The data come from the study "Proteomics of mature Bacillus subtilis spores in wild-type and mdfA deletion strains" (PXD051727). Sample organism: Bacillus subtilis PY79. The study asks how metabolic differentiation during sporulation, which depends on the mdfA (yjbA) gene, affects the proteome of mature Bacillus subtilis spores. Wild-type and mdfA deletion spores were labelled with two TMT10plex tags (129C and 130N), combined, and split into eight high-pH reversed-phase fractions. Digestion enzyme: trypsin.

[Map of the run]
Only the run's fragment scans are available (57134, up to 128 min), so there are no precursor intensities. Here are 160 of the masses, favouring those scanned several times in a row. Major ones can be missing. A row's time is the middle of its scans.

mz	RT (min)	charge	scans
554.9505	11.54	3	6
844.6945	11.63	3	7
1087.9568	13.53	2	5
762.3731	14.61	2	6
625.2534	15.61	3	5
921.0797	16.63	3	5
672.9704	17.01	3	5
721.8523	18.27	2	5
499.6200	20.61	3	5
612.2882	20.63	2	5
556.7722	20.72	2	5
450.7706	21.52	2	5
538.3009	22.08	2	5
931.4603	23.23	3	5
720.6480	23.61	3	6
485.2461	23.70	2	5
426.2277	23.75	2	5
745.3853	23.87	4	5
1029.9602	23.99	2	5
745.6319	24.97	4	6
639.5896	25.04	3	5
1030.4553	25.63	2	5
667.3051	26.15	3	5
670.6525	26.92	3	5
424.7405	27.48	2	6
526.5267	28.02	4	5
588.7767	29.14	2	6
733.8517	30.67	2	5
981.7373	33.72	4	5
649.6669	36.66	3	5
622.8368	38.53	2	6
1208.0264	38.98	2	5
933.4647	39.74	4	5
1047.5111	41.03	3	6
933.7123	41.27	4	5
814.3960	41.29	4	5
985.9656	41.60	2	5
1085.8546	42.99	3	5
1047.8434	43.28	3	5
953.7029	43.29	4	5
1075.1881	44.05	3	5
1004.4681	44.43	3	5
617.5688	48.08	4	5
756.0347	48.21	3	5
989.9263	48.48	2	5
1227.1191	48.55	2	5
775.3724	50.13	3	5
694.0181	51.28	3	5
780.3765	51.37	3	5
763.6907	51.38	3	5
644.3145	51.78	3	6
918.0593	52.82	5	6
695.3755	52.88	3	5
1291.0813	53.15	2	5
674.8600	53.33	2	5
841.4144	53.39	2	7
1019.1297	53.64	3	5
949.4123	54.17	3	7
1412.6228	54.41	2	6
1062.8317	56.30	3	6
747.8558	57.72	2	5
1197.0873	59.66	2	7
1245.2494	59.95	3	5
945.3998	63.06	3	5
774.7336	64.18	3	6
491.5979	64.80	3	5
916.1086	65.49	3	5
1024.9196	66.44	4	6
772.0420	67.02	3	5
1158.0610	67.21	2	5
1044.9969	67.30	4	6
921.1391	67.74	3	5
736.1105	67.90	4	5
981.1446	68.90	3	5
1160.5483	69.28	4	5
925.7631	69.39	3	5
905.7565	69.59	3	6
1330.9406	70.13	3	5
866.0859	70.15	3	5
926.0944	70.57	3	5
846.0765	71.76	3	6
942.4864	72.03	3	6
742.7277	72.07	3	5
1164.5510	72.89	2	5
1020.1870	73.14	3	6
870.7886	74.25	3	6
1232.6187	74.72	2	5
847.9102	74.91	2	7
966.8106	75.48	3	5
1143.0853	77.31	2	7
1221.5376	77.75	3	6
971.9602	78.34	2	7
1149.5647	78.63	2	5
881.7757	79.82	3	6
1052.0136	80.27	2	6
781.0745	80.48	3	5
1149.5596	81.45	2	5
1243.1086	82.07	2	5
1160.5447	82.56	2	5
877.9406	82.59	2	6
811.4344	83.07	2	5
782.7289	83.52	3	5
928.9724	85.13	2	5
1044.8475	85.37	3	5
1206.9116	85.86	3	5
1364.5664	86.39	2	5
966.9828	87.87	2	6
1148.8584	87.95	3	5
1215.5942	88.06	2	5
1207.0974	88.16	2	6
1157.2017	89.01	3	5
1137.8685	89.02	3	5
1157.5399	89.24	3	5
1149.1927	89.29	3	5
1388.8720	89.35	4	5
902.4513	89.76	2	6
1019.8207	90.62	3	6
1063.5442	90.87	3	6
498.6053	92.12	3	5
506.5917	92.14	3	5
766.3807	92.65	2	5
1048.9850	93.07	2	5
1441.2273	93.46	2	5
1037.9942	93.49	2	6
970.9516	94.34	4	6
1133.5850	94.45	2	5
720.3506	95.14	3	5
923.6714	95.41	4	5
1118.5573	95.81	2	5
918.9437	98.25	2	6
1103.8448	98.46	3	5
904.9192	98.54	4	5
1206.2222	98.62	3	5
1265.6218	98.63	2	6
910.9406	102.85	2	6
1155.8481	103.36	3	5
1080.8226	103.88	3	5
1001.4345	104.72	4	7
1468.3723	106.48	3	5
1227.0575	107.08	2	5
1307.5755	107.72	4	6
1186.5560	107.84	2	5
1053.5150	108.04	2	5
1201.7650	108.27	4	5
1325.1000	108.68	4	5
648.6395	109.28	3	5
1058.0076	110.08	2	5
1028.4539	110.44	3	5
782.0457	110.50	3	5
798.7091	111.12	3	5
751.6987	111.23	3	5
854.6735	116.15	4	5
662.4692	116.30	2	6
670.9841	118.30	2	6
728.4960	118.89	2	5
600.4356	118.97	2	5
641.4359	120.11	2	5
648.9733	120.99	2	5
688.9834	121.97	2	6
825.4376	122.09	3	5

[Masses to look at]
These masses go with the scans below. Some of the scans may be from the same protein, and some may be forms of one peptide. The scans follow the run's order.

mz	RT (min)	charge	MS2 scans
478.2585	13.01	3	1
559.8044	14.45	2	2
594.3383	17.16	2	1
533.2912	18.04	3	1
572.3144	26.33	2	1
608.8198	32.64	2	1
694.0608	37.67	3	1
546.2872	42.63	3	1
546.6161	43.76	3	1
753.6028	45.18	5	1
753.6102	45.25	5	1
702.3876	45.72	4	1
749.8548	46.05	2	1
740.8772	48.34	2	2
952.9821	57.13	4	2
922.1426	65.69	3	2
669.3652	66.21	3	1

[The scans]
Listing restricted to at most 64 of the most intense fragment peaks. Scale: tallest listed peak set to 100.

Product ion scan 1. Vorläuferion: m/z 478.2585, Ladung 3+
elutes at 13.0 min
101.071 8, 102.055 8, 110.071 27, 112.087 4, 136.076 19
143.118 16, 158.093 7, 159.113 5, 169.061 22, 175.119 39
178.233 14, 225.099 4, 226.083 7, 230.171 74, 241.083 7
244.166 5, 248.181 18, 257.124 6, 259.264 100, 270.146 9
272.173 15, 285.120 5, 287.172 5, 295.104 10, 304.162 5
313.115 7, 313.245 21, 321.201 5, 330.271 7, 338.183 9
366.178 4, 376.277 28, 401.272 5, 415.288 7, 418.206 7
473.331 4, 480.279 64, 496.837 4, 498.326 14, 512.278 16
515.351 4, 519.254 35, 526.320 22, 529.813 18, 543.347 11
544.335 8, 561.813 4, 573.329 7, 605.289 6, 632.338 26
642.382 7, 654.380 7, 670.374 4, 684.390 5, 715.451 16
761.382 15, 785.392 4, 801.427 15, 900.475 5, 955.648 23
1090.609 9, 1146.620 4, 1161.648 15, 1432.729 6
Peak assignments:
imm(Q): 101.071
a1: 102.055
imm(R-17): 112.087
y1-17: 158.093
b2-18: 169.061
y1: 175.119
tag ion: 230.171
y2: 304.162
y3: 418.206
y4: 519.254
b3-18: 526.320
GK[+229.1629]Q internal: 543.347
b3: 544.335
y5: 632.338
b4-18: 654.380
y6: 761.382
b5: 801.427
Proposed sequence: EGK[+229.1629]QEITNER
Estimated probability: 99%
Source protein: Uncharacterized oxidoreductase DltE (dltE, P39577)

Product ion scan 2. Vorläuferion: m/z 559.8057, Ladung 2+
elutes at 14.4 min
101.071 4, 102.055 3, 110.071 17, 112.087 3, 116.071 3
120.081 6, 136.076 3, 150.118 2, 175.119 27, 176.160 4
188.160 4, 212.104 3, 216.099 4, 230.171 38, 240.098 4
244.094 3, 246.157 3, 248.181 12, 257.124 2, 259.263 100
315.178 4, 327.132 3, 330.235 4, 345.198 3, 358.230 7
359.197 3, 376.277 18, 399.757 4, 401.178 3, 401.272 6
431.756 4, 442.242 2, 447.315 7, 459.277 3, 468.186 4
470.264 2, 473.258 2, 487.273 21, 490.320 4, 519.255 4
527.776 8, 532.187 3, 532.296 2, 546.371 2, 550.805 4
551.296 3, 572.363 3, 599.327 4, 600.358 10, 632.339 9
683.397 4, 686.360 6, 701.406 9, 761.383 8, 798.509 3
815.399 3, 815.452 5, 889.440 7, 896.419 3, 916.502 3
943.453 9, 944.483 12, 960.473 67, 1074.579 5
Relative to scan 1, the neutral mass is about 314.16 Da lighter. Recurring here: that scan's y1, y4, y5 and y6. Shifted by that mass: that scan's b5 to 487.273 (b2 here).
Peak assignments:
imm(Q): 101.071
imm(E): 102.055
imm(R-17): 112.087
y1: 175.119
tag ion: 230.171
a1: 330.235
b1: 358.230
y3-17: 401.178
a2: 459.277
b2: 487.273
y4: 519.255
prec-18^2+: 550.805
prec-17^2+: 551.296
a3: 572.363
b3: 600.358
y5: 632.339
b4-18: 683.397
b4: 701.406
y6: 761.383
b5: 815.452
a6: 916.502
b6: 944.483
Proposed sequence: [+229.1629]-QEITNER
Estimated probability: 99%
Source protein: Uncharacterized oxidoreductase DltE (dltE, P39577)

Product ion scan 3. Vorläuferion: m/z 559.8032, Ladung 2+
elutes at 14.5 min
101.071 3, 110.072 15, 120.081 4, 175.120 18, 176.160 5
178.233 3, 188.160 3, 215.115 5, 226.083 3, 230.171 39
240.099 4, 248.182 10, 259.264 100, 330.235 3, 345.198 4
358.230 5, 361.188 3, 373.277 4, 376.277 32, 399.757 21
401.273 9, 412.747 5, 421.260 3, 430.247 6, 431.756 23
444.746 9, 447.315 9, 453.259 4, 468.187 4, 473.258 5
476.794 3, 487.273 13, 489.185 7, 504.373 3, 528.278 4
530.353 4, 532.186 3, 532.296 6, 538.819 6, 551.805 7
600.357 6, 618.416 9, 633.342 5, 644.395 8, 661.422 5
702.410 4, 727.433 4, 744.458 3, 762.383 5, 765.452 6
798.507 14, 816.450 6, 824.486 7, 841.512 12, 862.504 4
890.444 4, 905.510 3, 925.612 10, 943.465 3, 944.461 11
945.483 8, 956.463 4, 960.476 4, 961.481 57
Same precursor as scan 2 and at about the same time. Shared peaks include scan 2's b1, b2, b3 and y1.
Peak assignments:
imm(Q): 101.071
y1: 175.120
tag ion: 230.171
a1: 330.235
b1: 358.230
b2: 487.273
b3: 600.357
Proposed sequence: [+229.1629]-QEITNER
Estimated probability: 90%
Source protein: Uncharacterized oxidoreductase DltE (dltE, P39577)

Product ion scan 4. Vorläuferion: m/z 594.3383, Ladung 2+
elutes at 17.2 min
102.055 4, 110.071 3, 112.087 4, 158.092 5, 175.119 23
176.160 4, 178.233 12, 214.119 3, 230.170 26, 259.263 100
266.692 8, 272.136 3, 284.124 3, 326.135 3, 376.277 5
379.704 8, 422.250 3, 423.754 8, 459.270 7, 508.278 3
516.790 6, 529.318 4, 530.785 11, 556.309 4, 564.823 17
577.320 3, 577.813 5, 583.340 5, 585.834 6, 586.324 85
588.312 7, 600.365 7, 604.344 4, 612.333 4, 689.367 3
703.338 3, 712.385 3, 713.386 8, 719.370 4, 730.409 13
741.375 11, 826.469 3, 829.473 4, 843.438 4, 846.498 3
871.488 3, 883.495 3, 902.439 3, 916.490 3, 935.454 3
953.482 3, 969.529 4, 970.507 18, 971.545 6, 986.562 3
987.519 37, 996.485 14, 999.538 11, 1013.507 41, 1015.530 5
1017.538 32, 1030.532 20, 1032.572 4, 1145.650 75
Peak assignments:
imm(E): 102.055
imm(R-17): 112.087
y1-17: 158.092
y1: 175.119
tag ion: 230.170
y2-17: 272.136
y4: 459.270
b3-17: 583.340
y5: 588.312
b3: 600.365
y6: 703.338
b4-17: 712.385
Proposed sequence: [+229.1629]-VRDEIGNR
Estimated probability: 90%
Source protein: Arsenate reductase (arsC, P45947)

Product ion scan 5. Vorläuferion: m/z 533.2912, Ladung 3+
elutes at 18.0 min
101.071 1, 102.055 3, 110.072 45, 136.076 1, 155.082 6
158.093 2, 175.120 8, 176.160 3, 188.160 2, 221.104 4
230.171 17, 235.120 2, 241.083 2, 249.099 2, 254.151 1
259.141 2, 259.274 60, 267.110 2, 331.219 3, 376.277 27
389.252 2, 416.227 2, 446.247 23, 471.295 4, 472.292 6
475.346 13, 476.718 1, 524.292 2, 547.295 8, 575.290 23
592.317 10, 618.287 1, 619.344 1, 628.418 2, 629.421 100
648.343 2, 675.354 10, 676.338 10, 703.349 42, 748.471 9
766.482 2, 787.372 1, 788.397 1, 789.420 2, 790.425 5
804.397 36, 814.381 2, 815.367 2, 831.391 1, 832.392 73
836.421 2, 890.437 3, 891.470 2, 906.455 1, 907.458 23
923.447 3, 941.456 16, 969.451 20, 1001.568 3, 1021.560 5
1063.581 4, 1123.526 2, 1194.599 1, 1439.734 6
Peak assignments:
imm(Q): 101.071
imm(E): 102.055
imm(H): 110.072
PG internal: 155.082
tag ion: 230.171
HP internal: 235.120
EH-18 internal: 249.099
PGV internal: 254.151
EH internal: 267.110
b1: 331.219
y1: 376.277
b2: 446.247
y2: 475.346
b6-17^2+: 476.718
a3: 547.295
b3: 575.290
y4: 629.421
a4: 675.354
b4: 703.349
y5: 766.482
a5: 804.397
b5-18: 814.381
b5-17: 815.367
b5: 832.392
a6: 941.456
b6: 969.451
b8: 1123.526
Proposed sequence: [+229.1629]-TDEQEHPGVK[+229.1629]
Estimated probability: 99%
Source protein: Sulfate adenylyltransferase (sat, O34764)
Another precursor seems to contribute: [+229.1629]-SETELTR (2+), giving y1 175.120, y3 389.252, y5 619.344, b4 676.338, b5 789.420

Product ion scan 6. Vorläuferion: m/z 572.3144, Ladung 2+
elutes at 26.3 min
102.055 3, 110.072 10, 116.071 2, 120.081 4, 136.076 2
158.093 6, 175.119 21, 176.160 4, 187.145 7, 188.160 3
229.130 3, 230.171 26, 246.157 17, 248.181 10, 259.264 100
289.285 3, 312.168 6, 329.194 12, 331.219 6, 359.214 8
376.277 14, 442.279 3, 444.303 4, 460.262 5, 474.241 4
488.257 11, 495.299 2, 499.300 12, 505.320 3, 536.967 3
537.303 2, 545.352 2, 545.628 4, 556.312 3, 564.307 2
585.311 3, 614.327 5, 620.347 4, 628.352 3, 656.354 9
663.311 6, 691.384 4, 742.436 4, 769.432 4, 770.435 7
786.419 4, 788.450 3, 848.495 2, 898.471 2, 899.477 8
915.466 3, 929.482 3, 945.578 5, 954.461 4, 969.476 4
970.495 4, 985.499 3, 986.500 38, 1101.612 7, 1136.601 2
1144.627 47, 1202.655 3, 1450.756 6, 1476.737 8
Peak assignments:
imm(E): 102.055
y1-17: 158.093
y1: 175.119
y2-17: 229.130
tag ion: 230.171
y2: 246.157
a1: 331.219
b1: 359.214
a2: 460.262
b2: 488.257
b3: 585.311
b5: 769.432
b6: 898.471
Proposed sequence: [+229.1629]-EEPALEAR
Estimated probability: 99%
Source protein: Spore coat protein O (cotO, O31622)

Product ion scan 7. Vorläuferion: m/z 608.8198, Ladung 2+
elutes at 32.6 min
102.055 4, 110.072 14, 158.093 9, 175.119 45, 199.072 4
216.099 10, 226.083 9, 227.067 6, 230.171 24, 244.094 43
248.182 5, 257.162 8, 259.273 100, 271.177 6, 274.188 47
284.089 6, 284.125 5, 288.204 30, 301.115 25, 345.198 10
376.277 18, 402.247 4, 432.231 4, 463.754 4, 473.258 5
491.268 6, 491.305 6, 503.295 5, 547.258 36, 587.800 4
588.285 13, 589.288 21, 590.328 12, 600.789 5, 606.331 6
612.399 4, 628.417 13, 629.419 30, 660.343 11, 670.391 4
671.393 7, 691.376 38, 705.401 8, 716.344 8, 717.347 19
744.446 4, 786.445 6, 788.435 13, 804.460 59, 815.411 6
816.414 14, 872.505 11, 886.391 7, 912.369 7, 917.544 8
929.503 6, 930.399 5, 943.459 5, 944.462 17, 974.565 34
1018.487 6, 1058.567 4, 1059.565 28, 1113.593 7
Peak assignments:
y1-17: 158.093
y1: 175.119
tag ion: 230.171
y2-17: 257.162
y2: 274.188
b2: 432.231
b3: 547.258
b4: 660.343
y6: 670.391
b7: 943.459
Proposed sequence: [+229.1629]-SDDIPADVR
Estimated probability: 99%
Source protein: Sulfate adenylyltransferase (sat, O34764)

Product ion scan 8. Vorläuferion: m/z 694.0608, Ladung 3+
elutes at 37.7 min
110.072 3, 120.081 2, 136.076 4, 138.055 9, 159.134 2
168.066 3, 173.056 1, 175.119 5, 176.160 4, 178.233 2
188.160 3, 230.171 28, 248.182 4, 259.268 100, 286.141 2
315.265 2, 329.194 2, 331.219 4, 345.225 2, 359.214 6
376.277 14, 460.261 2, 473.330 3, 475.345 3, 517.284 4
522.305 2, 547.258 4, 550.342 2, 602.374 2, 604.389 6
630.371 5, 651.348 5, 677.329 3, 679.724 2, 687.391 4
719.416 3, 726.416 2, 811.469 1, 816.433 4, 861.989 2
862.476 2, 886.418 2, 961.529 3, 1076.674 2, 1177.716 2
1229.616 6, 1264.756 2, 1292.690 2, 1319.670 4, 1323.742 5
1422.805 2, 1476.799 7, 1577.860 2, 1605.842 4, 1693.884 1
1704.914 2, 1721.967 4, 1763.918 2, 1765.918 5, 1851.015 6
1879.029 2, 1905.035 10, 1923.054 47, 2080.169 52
Peak assignments:
tag ion: 230.171
a1: 331.219
b1: 359.214
y1: 376.277
b2: 460.261
y2: 475.345
b3: 517.284
a4: 602.374
y3: 604.389
b4: 630.371
b5: 687.391
y4: 719.416
b6: 816.433
y5: 1076.674
y6: 1177.716
y7: 1264.756
b10: 1476.799
b11: 1605.842
b12: 1704.914
y12: 1721.967
prec: 2080.169
Proposed sequence: [+229.1629]-ETGIGESTK[+229.1629]DEVK[+229.1629]
Estimated probability: 99%
Source protein: PTS system trehalose-specific EIIBC component (treP, P39794)

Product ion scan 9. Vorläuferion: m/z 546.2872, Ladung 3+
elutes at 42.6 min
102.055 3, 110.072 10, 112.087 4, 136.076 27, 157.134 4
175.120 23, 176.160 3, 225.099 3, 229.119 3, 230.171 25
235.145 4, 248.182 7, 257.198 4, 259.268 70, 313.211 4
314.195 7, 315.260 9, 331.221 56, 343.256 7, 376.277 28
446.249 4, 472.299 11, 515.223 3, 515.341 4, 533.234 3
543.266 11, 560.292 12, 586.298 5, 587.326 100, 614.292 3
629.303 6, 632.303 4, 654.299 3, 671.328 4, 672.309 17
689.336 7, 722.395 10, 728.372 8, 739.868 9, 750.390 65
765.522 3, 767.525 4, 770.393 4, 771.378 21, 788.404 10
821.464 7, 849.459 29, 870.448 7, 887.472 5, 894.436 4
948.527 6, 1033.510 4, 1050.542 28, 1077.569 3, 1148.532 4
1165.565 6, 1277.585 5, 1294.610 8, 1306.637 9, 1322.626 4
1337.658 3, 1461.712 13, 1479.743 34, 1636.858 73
Peak assignments:
imm(E): 102.055
imm(R-17): 112.087
imm(Y): 136.076
y1: 175.120
VE internal: 229.119
tag ion: 230.171
y2-18: 313.211
y2-17: 314.195
a1: 315.260
y2: 331.221
b1: 343.256
y3: 446.249
b2: 472.299
ENDR internal: 515.223
y4-17: 543.266
y4: 560.292
b3: 587.326
y5-18: 671.328
y5-17: 672.309
y5: 689.336
a4: 722.395
b4: 750.390
y6-18: 770.393
y6-17: 771.378
y6: 788.404
a5: 821.464
b5: 849.459
y7-17: 870.448
y7: 887.472
b6: 948.527
y8-17: 1033.510
y8: 1050.542
b7: 1077.569
y9-17: 1148.532
y9: 1165.565
y10-17: 1277.585
y10: 1294.610
b9: 1306.637
prec: 1636.858
Proposed sequence: [+229.1629]-IEDYVVENDRR
Estimated probability: 99%
Source protein: 2,3,4,5-tetrahydropyridine-2,6-dicarboxylate N-acetyltransferase (dapH, O34981)

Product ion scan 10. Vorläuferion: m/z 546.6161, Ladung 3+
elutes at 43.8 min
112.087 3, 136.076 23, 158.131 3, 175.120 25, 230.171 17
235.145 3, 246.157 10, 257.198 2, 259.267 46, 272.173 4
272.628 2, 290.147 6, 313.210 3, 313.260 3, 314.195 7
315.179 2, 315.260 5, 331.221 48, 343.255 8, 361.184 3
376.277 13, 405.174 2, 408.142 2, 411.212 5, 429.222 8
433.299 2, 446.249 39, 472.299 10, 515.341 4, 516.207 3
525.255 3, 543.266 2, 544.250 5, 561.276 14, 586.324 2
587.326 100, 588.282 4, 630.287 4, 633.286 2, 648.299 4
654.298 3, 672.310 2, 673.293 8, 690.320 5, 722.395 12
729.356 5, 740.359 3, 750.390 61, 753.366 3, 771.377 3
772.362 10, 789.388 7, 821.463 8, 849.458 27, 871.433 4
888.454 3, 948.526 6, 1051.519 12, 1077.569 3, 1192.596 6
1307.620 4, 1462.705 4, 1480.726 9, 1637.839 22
Against scan 9, this peptide measures about 0.99 Da heavier. Shared peaks include that scan's b3, b4, b5, b6, b7, y1, y2 and y3. Shifted by that mass: scan 9's b9 to 1307.620, y4 to 561.276, y5 to 690.320, y6 to 789.388, y7 to 888.454.
Peak assignments:
imm(R-17): 112.087
imm(Y): 136.076
y1: 175.120
tag ion: 230.171
y4-17^2+: 272.628
y2-18: 313.210
y2-17: 314.195
a1: 315.260
y2: 331.221
b1: 343.255
EDY internal: 408.142
y3-17: 429.222
y3: 446.249
b2: 472.299
EN[+0.9840]DR internal: 516.207
y4-18: 543.266
y4-17: 544.250
y4: 561.276
b3: 587.326
y10^2+: 648.299
y5-18: 672.310
y5-17: 673.293
y5: 690.320
a4: 722.395
b4: 750.390
y6-18: 771.377
y6-17: 772.362
y6: 789.388
a5: 821.463
b5: 849.458
y7-17: 871.433
y7: 888.454
b6: 948.526
y8: 1051.519
b7: 1077.569
b8: 1192.596
b9: 1307.620
prec: 1637.839
Proposed sequence: [+229.1629]-IEDYVVEN[+0.9840]DRR
Estimated probability: 99%
Source protein: 2,3,4,5-tetrahydropyridine-2,6-dicarboxylate N-acetyltransferase (dapH, O34981)

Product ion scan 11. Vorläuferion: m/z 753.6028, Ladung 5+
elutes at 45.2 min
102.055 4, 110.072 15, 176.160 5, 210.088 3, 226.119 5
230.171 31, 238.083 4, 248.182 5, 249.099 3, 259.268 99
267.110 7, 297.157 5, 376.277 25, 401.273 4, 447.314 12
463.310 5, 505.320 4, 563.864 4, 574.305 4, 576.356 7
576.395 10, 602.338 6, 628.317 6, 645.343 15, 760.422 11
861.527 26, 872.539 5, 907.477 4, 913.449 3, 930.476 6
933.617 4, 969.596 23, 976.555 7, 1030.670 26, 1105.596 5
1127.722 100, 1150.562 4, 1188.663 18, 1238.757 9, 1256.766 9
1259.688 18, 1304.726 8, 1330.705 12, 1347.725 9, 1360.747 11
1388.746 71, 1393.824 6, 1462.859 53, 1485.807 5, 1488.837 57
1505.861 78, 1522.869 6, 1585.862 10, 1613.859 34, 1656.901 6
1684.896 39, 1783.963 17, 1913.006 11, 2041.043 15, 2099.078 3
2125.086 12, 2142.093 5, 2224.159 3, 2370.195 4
Peak assignments:
imm(E): 102.055
imm(H): 110.072
PQ internal: 226.119
tag ion: 230.171
EH-18 internal: 249.099
EH internal: 267.110
PQA internal: 297.157
y1: 376.277
y2: 505.320
b3: 574.305
y3: 576.356
y16^3+: 760.422
y4: 933.617
y5: 1030.670
y6: 1127.722
b6: 1188.663
y7-18: 1238.757
y7: 1256.766
a8: 1360.747
b8: 1388.746
y8: 1393.824
b9: 1485.807
y9: 1522.869
a10: 1585.862
b10: 1613.859
a11: 1656.901
b11: 1684.896
b12: 1783.963
b13: 1913.006
b15-18: 2125.086
b16-18: 2224.159
Proposed sequence: [+229.1629]-SQEEQK[+229.1629]AEPQAVEETVEHEPPK[+229.1629]AEK[+229.1629]
Estimated probability: 90%
Source protein: Spore coat protein O (cotO, O31622)

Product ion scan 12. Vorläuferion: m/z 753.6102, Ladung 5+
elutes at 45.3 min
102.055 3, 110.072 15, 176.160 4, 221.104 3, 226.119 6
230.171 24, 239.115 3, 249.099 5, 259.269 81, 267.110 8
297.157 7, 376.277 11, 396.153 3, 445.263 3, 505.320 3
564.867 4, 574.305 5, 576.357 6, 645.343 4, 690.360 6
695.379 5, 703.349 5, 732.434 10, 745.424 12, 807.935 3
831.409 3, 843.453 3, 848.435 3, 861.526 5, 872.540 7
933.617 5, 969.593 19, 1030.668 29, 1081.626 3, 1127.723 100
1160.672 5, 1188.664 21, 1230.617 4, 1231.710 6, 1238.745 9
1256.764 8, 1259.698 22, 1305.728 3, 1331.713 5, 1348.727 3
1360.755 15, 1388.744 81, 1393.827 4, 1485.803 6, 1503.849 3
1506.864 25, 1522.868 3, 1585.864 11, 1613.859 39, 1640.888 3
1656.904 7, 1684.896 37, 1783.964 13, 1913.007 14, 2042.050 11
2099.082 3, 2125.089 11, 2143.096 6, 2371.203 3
The same precursor as scan 11 and at about the same time. Shared peaks include scan 11's y2, y3, y4, y5, y6, y7, y8 and y9.
Peak assignments:
imm(E): 102.055
imm(H): 110.072
PQ internal: 226.119
tag ion: 230.171
EH-28 internal: 239.115
EH-18 internal: 249.099
EH internal: 267.110
PQA internal: 297.157
y1: 376.277
EHE internal: 396.153
b2: 445.263
y2: 505.320
b3: 574.305
y3: 576.357
b4: 703.349
b5: 831.409
y4: 933.617
y5: 1030.668
y6: 1127.723
a6: 1160.672
b6: 1188.664
a7: 1231.710
y7-18: 1238.745
y7: 1256.764
b7: 1259.698
a8: 1360.755
b8: 1388.744
y8: 1393.827
b9: 1485.803
y9: 1522.868
a10: 1585.864
b10: 1613.859
a11: 1656.904
b11: 1684.896
b12: 1783.964
b13: 1913.007
b14: 2042.050
b15-18: 2125.089
b15: 2143.096
b17: 2371.203
Proposed sequence: [+229.1629]-SQEEQK[+229.1629]AEPQAVEETVEHEPPK[+229.1629]AEK[+229.1629]
Estimated probability: 99%
Source protein: Spore coat protein O (cotO, O31622)

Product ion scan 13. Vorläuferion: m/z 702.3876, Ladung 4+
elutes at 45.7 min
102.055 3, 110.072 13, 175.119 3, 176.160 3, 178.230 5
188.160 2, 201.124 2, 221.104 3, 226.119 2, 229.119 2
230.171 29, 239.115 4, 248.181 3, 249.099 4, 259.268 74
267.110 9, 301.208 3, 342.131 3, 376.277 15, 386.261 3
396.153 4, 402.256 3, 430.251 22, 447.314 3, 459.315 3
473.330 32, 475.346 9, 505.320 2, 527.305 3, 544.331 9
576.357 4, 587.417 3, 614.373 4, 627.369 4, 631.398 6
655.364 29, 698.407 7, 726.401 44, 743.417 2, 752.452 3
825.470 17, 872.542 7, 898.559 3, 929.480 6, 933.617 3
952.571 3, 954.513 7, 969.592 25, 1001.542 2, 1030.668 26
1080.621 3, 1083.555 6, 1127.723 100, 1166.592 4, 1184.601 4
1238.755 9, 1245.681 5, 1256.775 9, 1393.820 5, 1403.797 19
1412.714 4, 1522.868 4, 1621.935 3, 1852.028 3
Peak assignments:
imm(E): 102.055
imm(H): 110.072
TV internal: 201.124
PQ internal: 226.119
VE internal: 229.119
tag ion: 230.171
EH-28 internal: 239.115
EH-18 internal: 249.099
EH internal: 267.110
b1: 301.208
y1: 376.277
EHE internal: 396.153
a2: 402.256
b2: 430.251
y2: 505.320
b3: 527.305
y3: 576.357
a4: 627.369
b4: 655.364
a5: 698.407
b5: 726.401
PPK[+229.1629]AE internal: 752.452
b6: 825.470
y4: 933.617
b7: 954.513
y5: 1030.668
b8: 1083.555
y6: 1127.723
b9-18: 1166.592
b9: 1184.601
y7-18: 1238.755
y7: 1256.775
y8: 1393.820
b11: 1412.714
y9: 1522.868
y10: 1621.935
y12: 1852.028
Proposed sequence: [+229.1629]-AEPQAVEETVEHEPPK[+229.1629]AEK[+229.1629] isolated at M+1
Estimated probability: 99%
Source protein: Spore coat protein O (cotO, O31622)

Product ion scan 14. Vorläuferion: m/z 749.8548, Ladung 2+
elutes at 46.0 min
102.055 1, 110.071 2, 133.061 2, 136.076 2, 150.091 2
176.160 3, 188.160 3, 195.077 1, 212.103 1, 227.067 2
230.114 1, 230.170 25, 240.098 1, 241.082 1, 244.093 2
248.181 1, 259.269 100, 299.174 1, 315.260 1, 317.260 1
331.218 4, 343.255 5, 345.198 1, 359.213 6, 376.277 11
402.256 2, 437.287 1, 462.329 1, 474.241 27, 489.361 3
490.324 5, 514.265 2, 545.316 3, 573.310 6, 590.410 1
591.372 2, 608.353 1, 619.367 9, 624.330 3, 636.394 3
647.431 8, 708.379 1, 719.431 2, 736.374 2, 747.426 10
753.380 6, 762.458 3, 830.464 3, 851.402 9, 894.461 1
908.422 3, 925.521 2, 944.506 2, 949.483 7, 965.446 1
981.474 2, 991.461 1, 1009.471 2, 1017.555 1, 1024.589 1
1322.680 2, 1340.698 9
Peak assignments:
imm(E): 102.055
y1: 133.061
tag ion: 230.170
y2-18: 244.093
a1: 315.260
b1: 343.255
a2: 462.329
b2: 490.324
a3: 591.372
b3: 619.367
a4: 719.431
b4: 747.426
b5-64: 830.464
b5: 894.461
b6-64: 944.506
Proposed sequence: [+229.1629]-LFEQM[+15.9949]NTQEN
Estimated probability: 90%
Source protein: Uncharacterized oxidoreductase DltE (dltE, P39577)
Another precursor seems to contribute: [+229.1629]-EDVYDGTLK[+229.1629] (2+), giving y1 376.277, b2 474.241, y2 489.361, b3 573.310, y3 590.410, y4 647.431, b4 736.374, y5 762.458, b5 851.402, b6 908.422, y6 925.521, b7 1009.471, y7 1024.589

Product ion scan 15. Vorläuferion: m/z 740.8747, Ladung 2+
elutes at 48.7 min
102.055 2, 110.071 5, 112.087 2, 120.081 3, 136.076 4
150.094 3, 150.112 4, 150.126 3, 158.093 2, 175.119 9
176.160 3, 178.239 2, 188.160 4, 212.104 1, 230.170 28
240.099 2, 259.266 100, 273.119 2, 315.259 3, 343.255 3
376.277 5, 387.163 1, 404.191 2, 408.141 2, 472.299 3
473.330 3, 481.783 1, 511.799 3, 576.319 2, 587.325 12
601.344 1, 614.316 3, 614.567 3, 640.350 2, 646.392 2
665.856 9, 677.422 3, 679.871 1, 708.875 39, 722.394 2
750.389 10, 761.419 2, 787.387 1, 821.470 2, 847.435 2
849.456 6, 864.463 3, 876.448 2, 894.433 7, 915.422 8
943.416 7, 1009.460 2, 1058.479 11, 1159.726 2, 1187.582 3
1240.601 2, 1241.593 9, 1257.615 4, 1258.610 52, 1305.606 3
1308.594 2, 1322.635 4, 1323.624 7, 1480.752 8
Relative to scan 9, this peptide measures about 156.10 Da lighter. The peaks in common include that scan's b1, b2, b3, b4, b5 and y1. Moved by the same mass: that scan's y4 to 404.191 (y3 here), y8 to 894.433 (y7 here), y9 to 1009.460 (y8 here).
Peak assignments:
imm(E): 102.055
imm(R-17): 112.087
imm(Y): 136.076
y1-17: 158.093
y1: 175.119
tag ion: 230.170
y2-17: 273.119
a1: 315.259
b1: 343.255
y3-17: 387.163
y3: 404.191
b2: 472.299
b3: 587.325
a4: 722.394
b4: 750.389
b5: 849.456
y7: 894.433
y8: 1009.460
prec: 1480.752
Proposed sequence: [+229.1629]-IEDYVVENDR
Estimated probability: 90%
Source protein: 2,3,4,5-tetrahydropyridine-2,6-dicarboxylate N-acetyltransferase (dapH, O34981)

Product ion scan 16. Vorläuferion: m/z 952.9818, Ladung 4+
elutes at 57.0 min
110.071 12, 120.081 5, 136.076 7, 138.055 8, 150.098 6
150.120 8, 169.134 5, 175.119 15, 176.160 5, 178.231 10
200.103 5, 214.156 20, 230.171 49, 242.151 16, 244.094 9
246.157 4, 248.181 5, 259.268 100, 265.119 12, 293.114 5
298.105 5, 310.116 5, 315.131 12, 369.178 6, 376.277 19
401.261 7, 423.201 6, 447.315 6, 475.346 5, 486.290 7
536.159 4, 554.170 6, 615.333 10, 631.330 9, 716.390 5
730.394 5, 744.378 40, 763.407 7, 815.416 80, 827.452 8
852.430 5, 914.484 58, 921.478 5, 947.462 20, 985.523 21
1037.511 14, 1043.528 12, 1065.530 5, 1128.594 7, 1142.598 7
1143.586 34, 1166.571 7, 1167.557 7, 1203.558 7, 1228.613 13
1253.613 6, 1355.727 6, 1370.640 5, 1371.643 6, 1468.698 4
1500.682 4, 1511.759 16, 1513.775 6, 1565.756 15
Peak assignments:
y1: 175.119
tag ion: 230.171
AVA internal: 242.151
y2: 246.157
AQD internal: 315.131
PAAE internal: 369.178
b2: 486.290
b3: 615.333
EDQK[+229.1629] internal: 730.394
b4: 744.378
b5: 815.416
b6: 914.484
y8: 947.462
b7: 985.523
y10: 1143.586
b9: 1228.613
y14: 1511.759
Proposed sequence: [+229.1629]-QQEEAVAQDVLQEDQK[+229.1629]PAAEPVSQQTQEAR
Estimated probability: 90%
Source protein: Spore coat protein O (cotO, O31622)

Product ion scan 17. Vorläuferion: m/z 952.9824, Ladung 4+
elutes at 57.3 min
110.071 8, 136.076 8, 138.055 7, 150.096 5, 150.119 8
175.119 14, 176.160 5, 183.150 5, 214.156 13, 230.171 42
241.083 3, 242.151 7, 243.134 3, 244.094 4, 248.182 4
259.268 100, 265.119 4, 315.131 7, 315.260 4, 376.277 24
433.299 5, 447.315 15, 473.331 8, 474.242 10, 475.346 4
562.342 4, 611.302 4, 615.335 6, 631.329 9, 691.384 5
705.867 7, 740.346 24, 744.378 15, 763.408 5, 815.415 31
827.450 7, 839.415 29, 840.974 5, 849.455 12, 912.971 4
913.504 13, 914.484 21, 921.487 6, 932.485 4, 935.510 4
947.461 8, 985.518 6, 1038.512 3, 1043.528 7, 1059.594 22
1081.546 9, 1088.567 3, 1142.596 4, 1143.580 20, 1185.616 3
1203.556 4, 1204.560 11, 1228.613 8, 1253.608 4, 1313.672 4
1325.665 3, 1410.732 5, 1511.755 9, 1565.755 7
Same precursor as scan 16 and at about the same time. Recurring here: scan 16's b5, b6, b7, b9, y1, y8, y10 and y14.
Peak assignments:
y1: 175.119
tag ion: 230.171
AVA internal: 242.151
AQD internal: 315.131
b3: 615.335
b4: 744.378
b5: 815.415
b6: 914.484
y8: 947.461
b7: 985.518
y10: 1143.580
b9: 1228.613
y12-18: 1325.665
y14: 1511.755
Proposed sequence: [+229.1629]-QQEEAVAQDVLQEDQK[+229.1629]PAAEPVSQQTQEAR
Estimated probability: 90%
Source protein: Spore coat protein O (cotO, O31622)

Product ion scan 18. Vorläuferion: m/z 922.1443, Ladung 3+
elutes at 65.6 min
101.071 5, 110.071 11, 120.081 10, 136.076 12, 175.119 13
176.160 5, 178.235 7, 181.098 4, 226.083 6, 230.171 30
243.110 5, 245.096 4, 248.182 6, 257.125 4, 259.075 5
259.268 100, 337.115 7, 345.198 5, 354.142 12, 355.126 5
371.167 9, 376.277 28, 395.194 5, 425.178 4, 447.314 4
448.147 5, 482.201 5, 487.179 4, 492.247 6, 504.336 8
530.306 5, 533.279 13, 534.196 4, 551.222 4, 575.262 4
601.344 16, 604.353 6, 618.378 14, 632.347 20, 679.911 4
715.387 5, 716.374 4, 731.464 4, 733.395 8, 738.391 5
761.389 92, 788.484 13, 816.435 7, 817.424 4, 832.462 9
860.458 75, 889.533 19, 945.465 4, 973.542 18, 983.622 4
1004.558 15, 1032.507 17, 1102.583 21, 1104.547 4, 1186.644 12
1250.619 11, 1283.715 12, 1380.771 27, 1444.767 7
Peak assignments:
imm(Q): 101.071
tag ion: 230.171
NQ internal: 243.110
PM[+15.9949] internal: 245.096
b1: 345.198
y1: 376.277
y2: 504.336
b3: 533.279
a4: 604.353
y3: 618.378
b4: 632.347
y4: 731.464
a5: 733.395
b5: 761.389
y5: 788.484
a6: 832.462
b6: 860.458
y6: 889.533
b7: 973.542
y7: 1004.558
b8: 1102.583
y10-64: 1283.715
y11-64: 1380.771
y11: 1444.767
Proposed sequence: [+229.1629]-DTSVEVIEM[+15.9949]APPM[+15.9949]VDTGLNQK[+229.1629]
Estimated probability: 99%
Source protein: Uncharacterized oxidoreductase DltE (dltE, P39577)

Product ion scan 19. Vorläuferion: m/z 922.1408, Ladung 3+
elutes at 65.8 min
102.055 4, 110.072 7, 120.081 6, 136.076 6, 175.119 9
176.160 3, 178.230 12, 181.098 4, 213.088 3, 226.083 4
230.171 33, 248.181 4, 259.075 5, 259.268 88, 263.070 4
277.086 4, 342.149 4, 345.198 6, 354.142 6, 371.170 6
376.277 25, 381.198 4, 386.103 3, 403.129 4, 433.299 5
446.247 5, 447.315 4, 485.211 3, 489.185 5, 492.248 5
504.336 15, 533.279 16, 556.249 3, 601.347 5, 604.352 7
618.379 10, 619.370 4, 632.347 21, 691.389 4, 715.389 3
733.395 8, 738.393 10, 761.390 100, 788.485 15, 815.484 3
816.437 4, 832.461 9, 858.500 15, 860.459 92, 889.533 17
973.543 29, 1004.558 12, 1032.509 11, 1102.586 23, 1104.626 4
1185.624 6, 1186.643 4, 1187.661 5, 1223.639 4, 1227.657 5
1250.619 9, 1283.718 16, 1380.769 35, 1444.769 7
Same precursor as scan 18 and at about the same time. Shared peaks include scan 18's b8, y1, y2, y3, y5, y6, y7 and y11.
Peak assignments:
imm(E): 102.055
tag ion: 230.171
EM[+15.9949]-18 internal: 259.075
EM[+15.9949] internal: 277.086
PPM[+15.9949] internal: 342.149
b1: 345.198
y1: 376.277
b2: 446.247
y2: 504.336
b3: 533.279
PPM[+15.9949]VD internal: 556.249
y3-17: 601.347
a4: 604.352
y3: 618.379
b4: 632.347
a5: 733.395
b5: 761.390
y5: 788.485
a6: 832.461
b6: 860.459
y6: 889.533
b7: 973.543
y7: 1004.558
b8: 1102.586
b9-64: 1185.624
y10-64: 1283.718
y11-64: 1380.769
y11: 1444.769
Proposed sequence: [+229.1629]-DTSVEVIEM[+15.9949]APPM[+15.9949]VDTGLNQK[+229.1629]
Estimated probability: 99%
Source protein: Uncharacterized oxidoreductase DltE (dltE, P39577)

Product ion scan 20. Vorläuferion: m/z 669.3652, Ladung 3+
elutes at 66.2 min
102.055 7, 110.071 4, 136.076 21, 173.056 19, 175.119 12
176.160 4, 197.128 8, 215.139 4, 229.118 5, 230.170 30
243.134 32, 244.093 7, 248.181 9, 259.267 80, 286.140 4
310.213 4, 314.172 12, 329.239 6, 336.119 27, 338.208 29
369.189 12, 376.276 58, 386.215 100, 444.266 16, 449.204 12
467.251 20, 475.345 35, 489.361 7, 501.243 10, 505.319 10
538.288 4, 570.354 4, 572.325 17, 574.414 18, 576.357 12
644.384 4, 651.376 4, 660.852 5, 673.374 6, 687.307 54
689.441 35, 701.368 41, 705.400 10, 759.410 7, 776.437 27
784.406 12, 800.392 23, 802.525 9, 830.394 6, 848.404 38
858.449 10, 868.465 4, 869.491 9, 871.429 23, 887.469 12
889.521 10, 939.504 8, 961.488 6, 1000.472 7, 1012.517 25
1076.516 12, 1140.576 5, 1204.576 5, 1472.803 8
Peak assignments:
imm(E): 102.055
tag ion: 230.170
DVV internal: 314.172
b1: 329.239
y1: 376.276
b2: 444.266
y2: 475.345
b3: 572.325
y3: 574.414
a4: 673.374
y4: 689.441
b4: 701.368
b5-64: 784.406
y5: 802.525
b5-18: 830.394
b5: 848.404
b6: 961.488
b7-64: 1012.517
b7: 1076.516
b8-64: 1140.576
b8: 1204.576
Proposed sequence: [+229.1629]-VDQEM[+15.9949]LDQIDVVK[+229.1629]
Estimated probability: 99%
Source protein: PTS system trehalose-specific EIIBC component (treP, P39794)

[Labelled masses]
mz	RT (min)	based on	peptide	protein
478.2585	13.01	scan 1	EGK[+229.1629]QEITNER	dltE
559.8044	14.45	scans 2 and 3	[+229.1629]-QEITNER	dltE
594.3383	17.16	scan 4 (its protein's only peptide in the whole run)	[+229.1629]-VRDEIGNR	arsC (rests on one peptide)
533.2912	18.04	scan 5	[+229.1629]-TDEQEHPGVK[+229.1629]	sat
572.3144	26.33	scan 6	[+229.1629]-EEPALEAR	cotO
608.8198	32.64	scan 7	[+229.1629]-SDDIPADVR	sat
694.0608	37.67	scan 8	[+229.1629]-ETGIGESTK[+229.1629]DEVK[+229.1629]	treP
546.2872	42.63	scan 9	[+229.1629]-IEDYVVENDRR	dapH
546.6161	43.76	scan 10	[+229.1629]-IEDYVVEN[+0.9840]DRR	dapH
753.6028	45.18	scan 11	[+229.1629]-SQEEQK[+229.1629]AEPQAVEETVEHEPPK[+229.1629]AEK[+229.1629]	cotO
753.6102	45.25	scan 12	[+229.1629]-SQEEQK[+229.1629]AEPQAVEETVEHEPPK[+229.1629]AEK[+229.1629]	cotO
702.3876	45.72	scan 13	[+229.1629]-AEPQAVEETVEHEPPK[+229.1629]AEK[+229.1629] isolated at M+1	cotO
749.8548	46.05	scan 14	[+229.1629]-LFEQM[+15.9949]NTQEN	dltE
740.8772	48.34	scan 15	[+229.1629]-IEDYVVENDR	dapH
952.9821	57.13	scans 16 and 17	[+229.1629]-QQEEAVAQDVLQEDQK[+229.1629]PAAEPVSQQTQEAR	cotO
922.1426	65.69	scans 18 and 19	[+229.1629]-DTSVEVIEM[+15.9949]APPM[+15.9949]VDTGLNQK[+229.1629]	dltE
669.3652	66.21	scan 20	[+229.1629]-VDQEM[+15.9949]LDQIDVVK[+229.1629]	treP

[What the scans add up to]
- Scans 1, 2, 3, 14, 18 and 19: 4 peptides of Uncharacterized oxidoreductase DltE (dltE, P39577). These scans cover residues 172-192, 219-228 and 243-252 of its 252 residues.
- Scans 5 and 7: 2 peptides of Sulfate adenylyltransferase (sat, O34764). These scans cover residues 126-135 and 219-227 of its 382 residues.
- Scans 6, 11, 12, 13, 16 and 17: 4 peptides of Spore coat protein O (cotO, O31622). These scans cover residues 58-87, 94-118 and 120-127 of its 227 residues.
- Scans 8 and 20: 2 peptides of PTS system trehalose-specific EIIBC component (treP, P39794). These scans cover residues 41-53 and 81-93 of its 470 residues.
- Scans 9, 10 and 15: 2 peptides of 2,3,4,5-tetrahydropyridine-2,6-dicarboxylate N-acetyltransferase (dapH, O34981). These scans cover residues 68-78 of its 236 residues.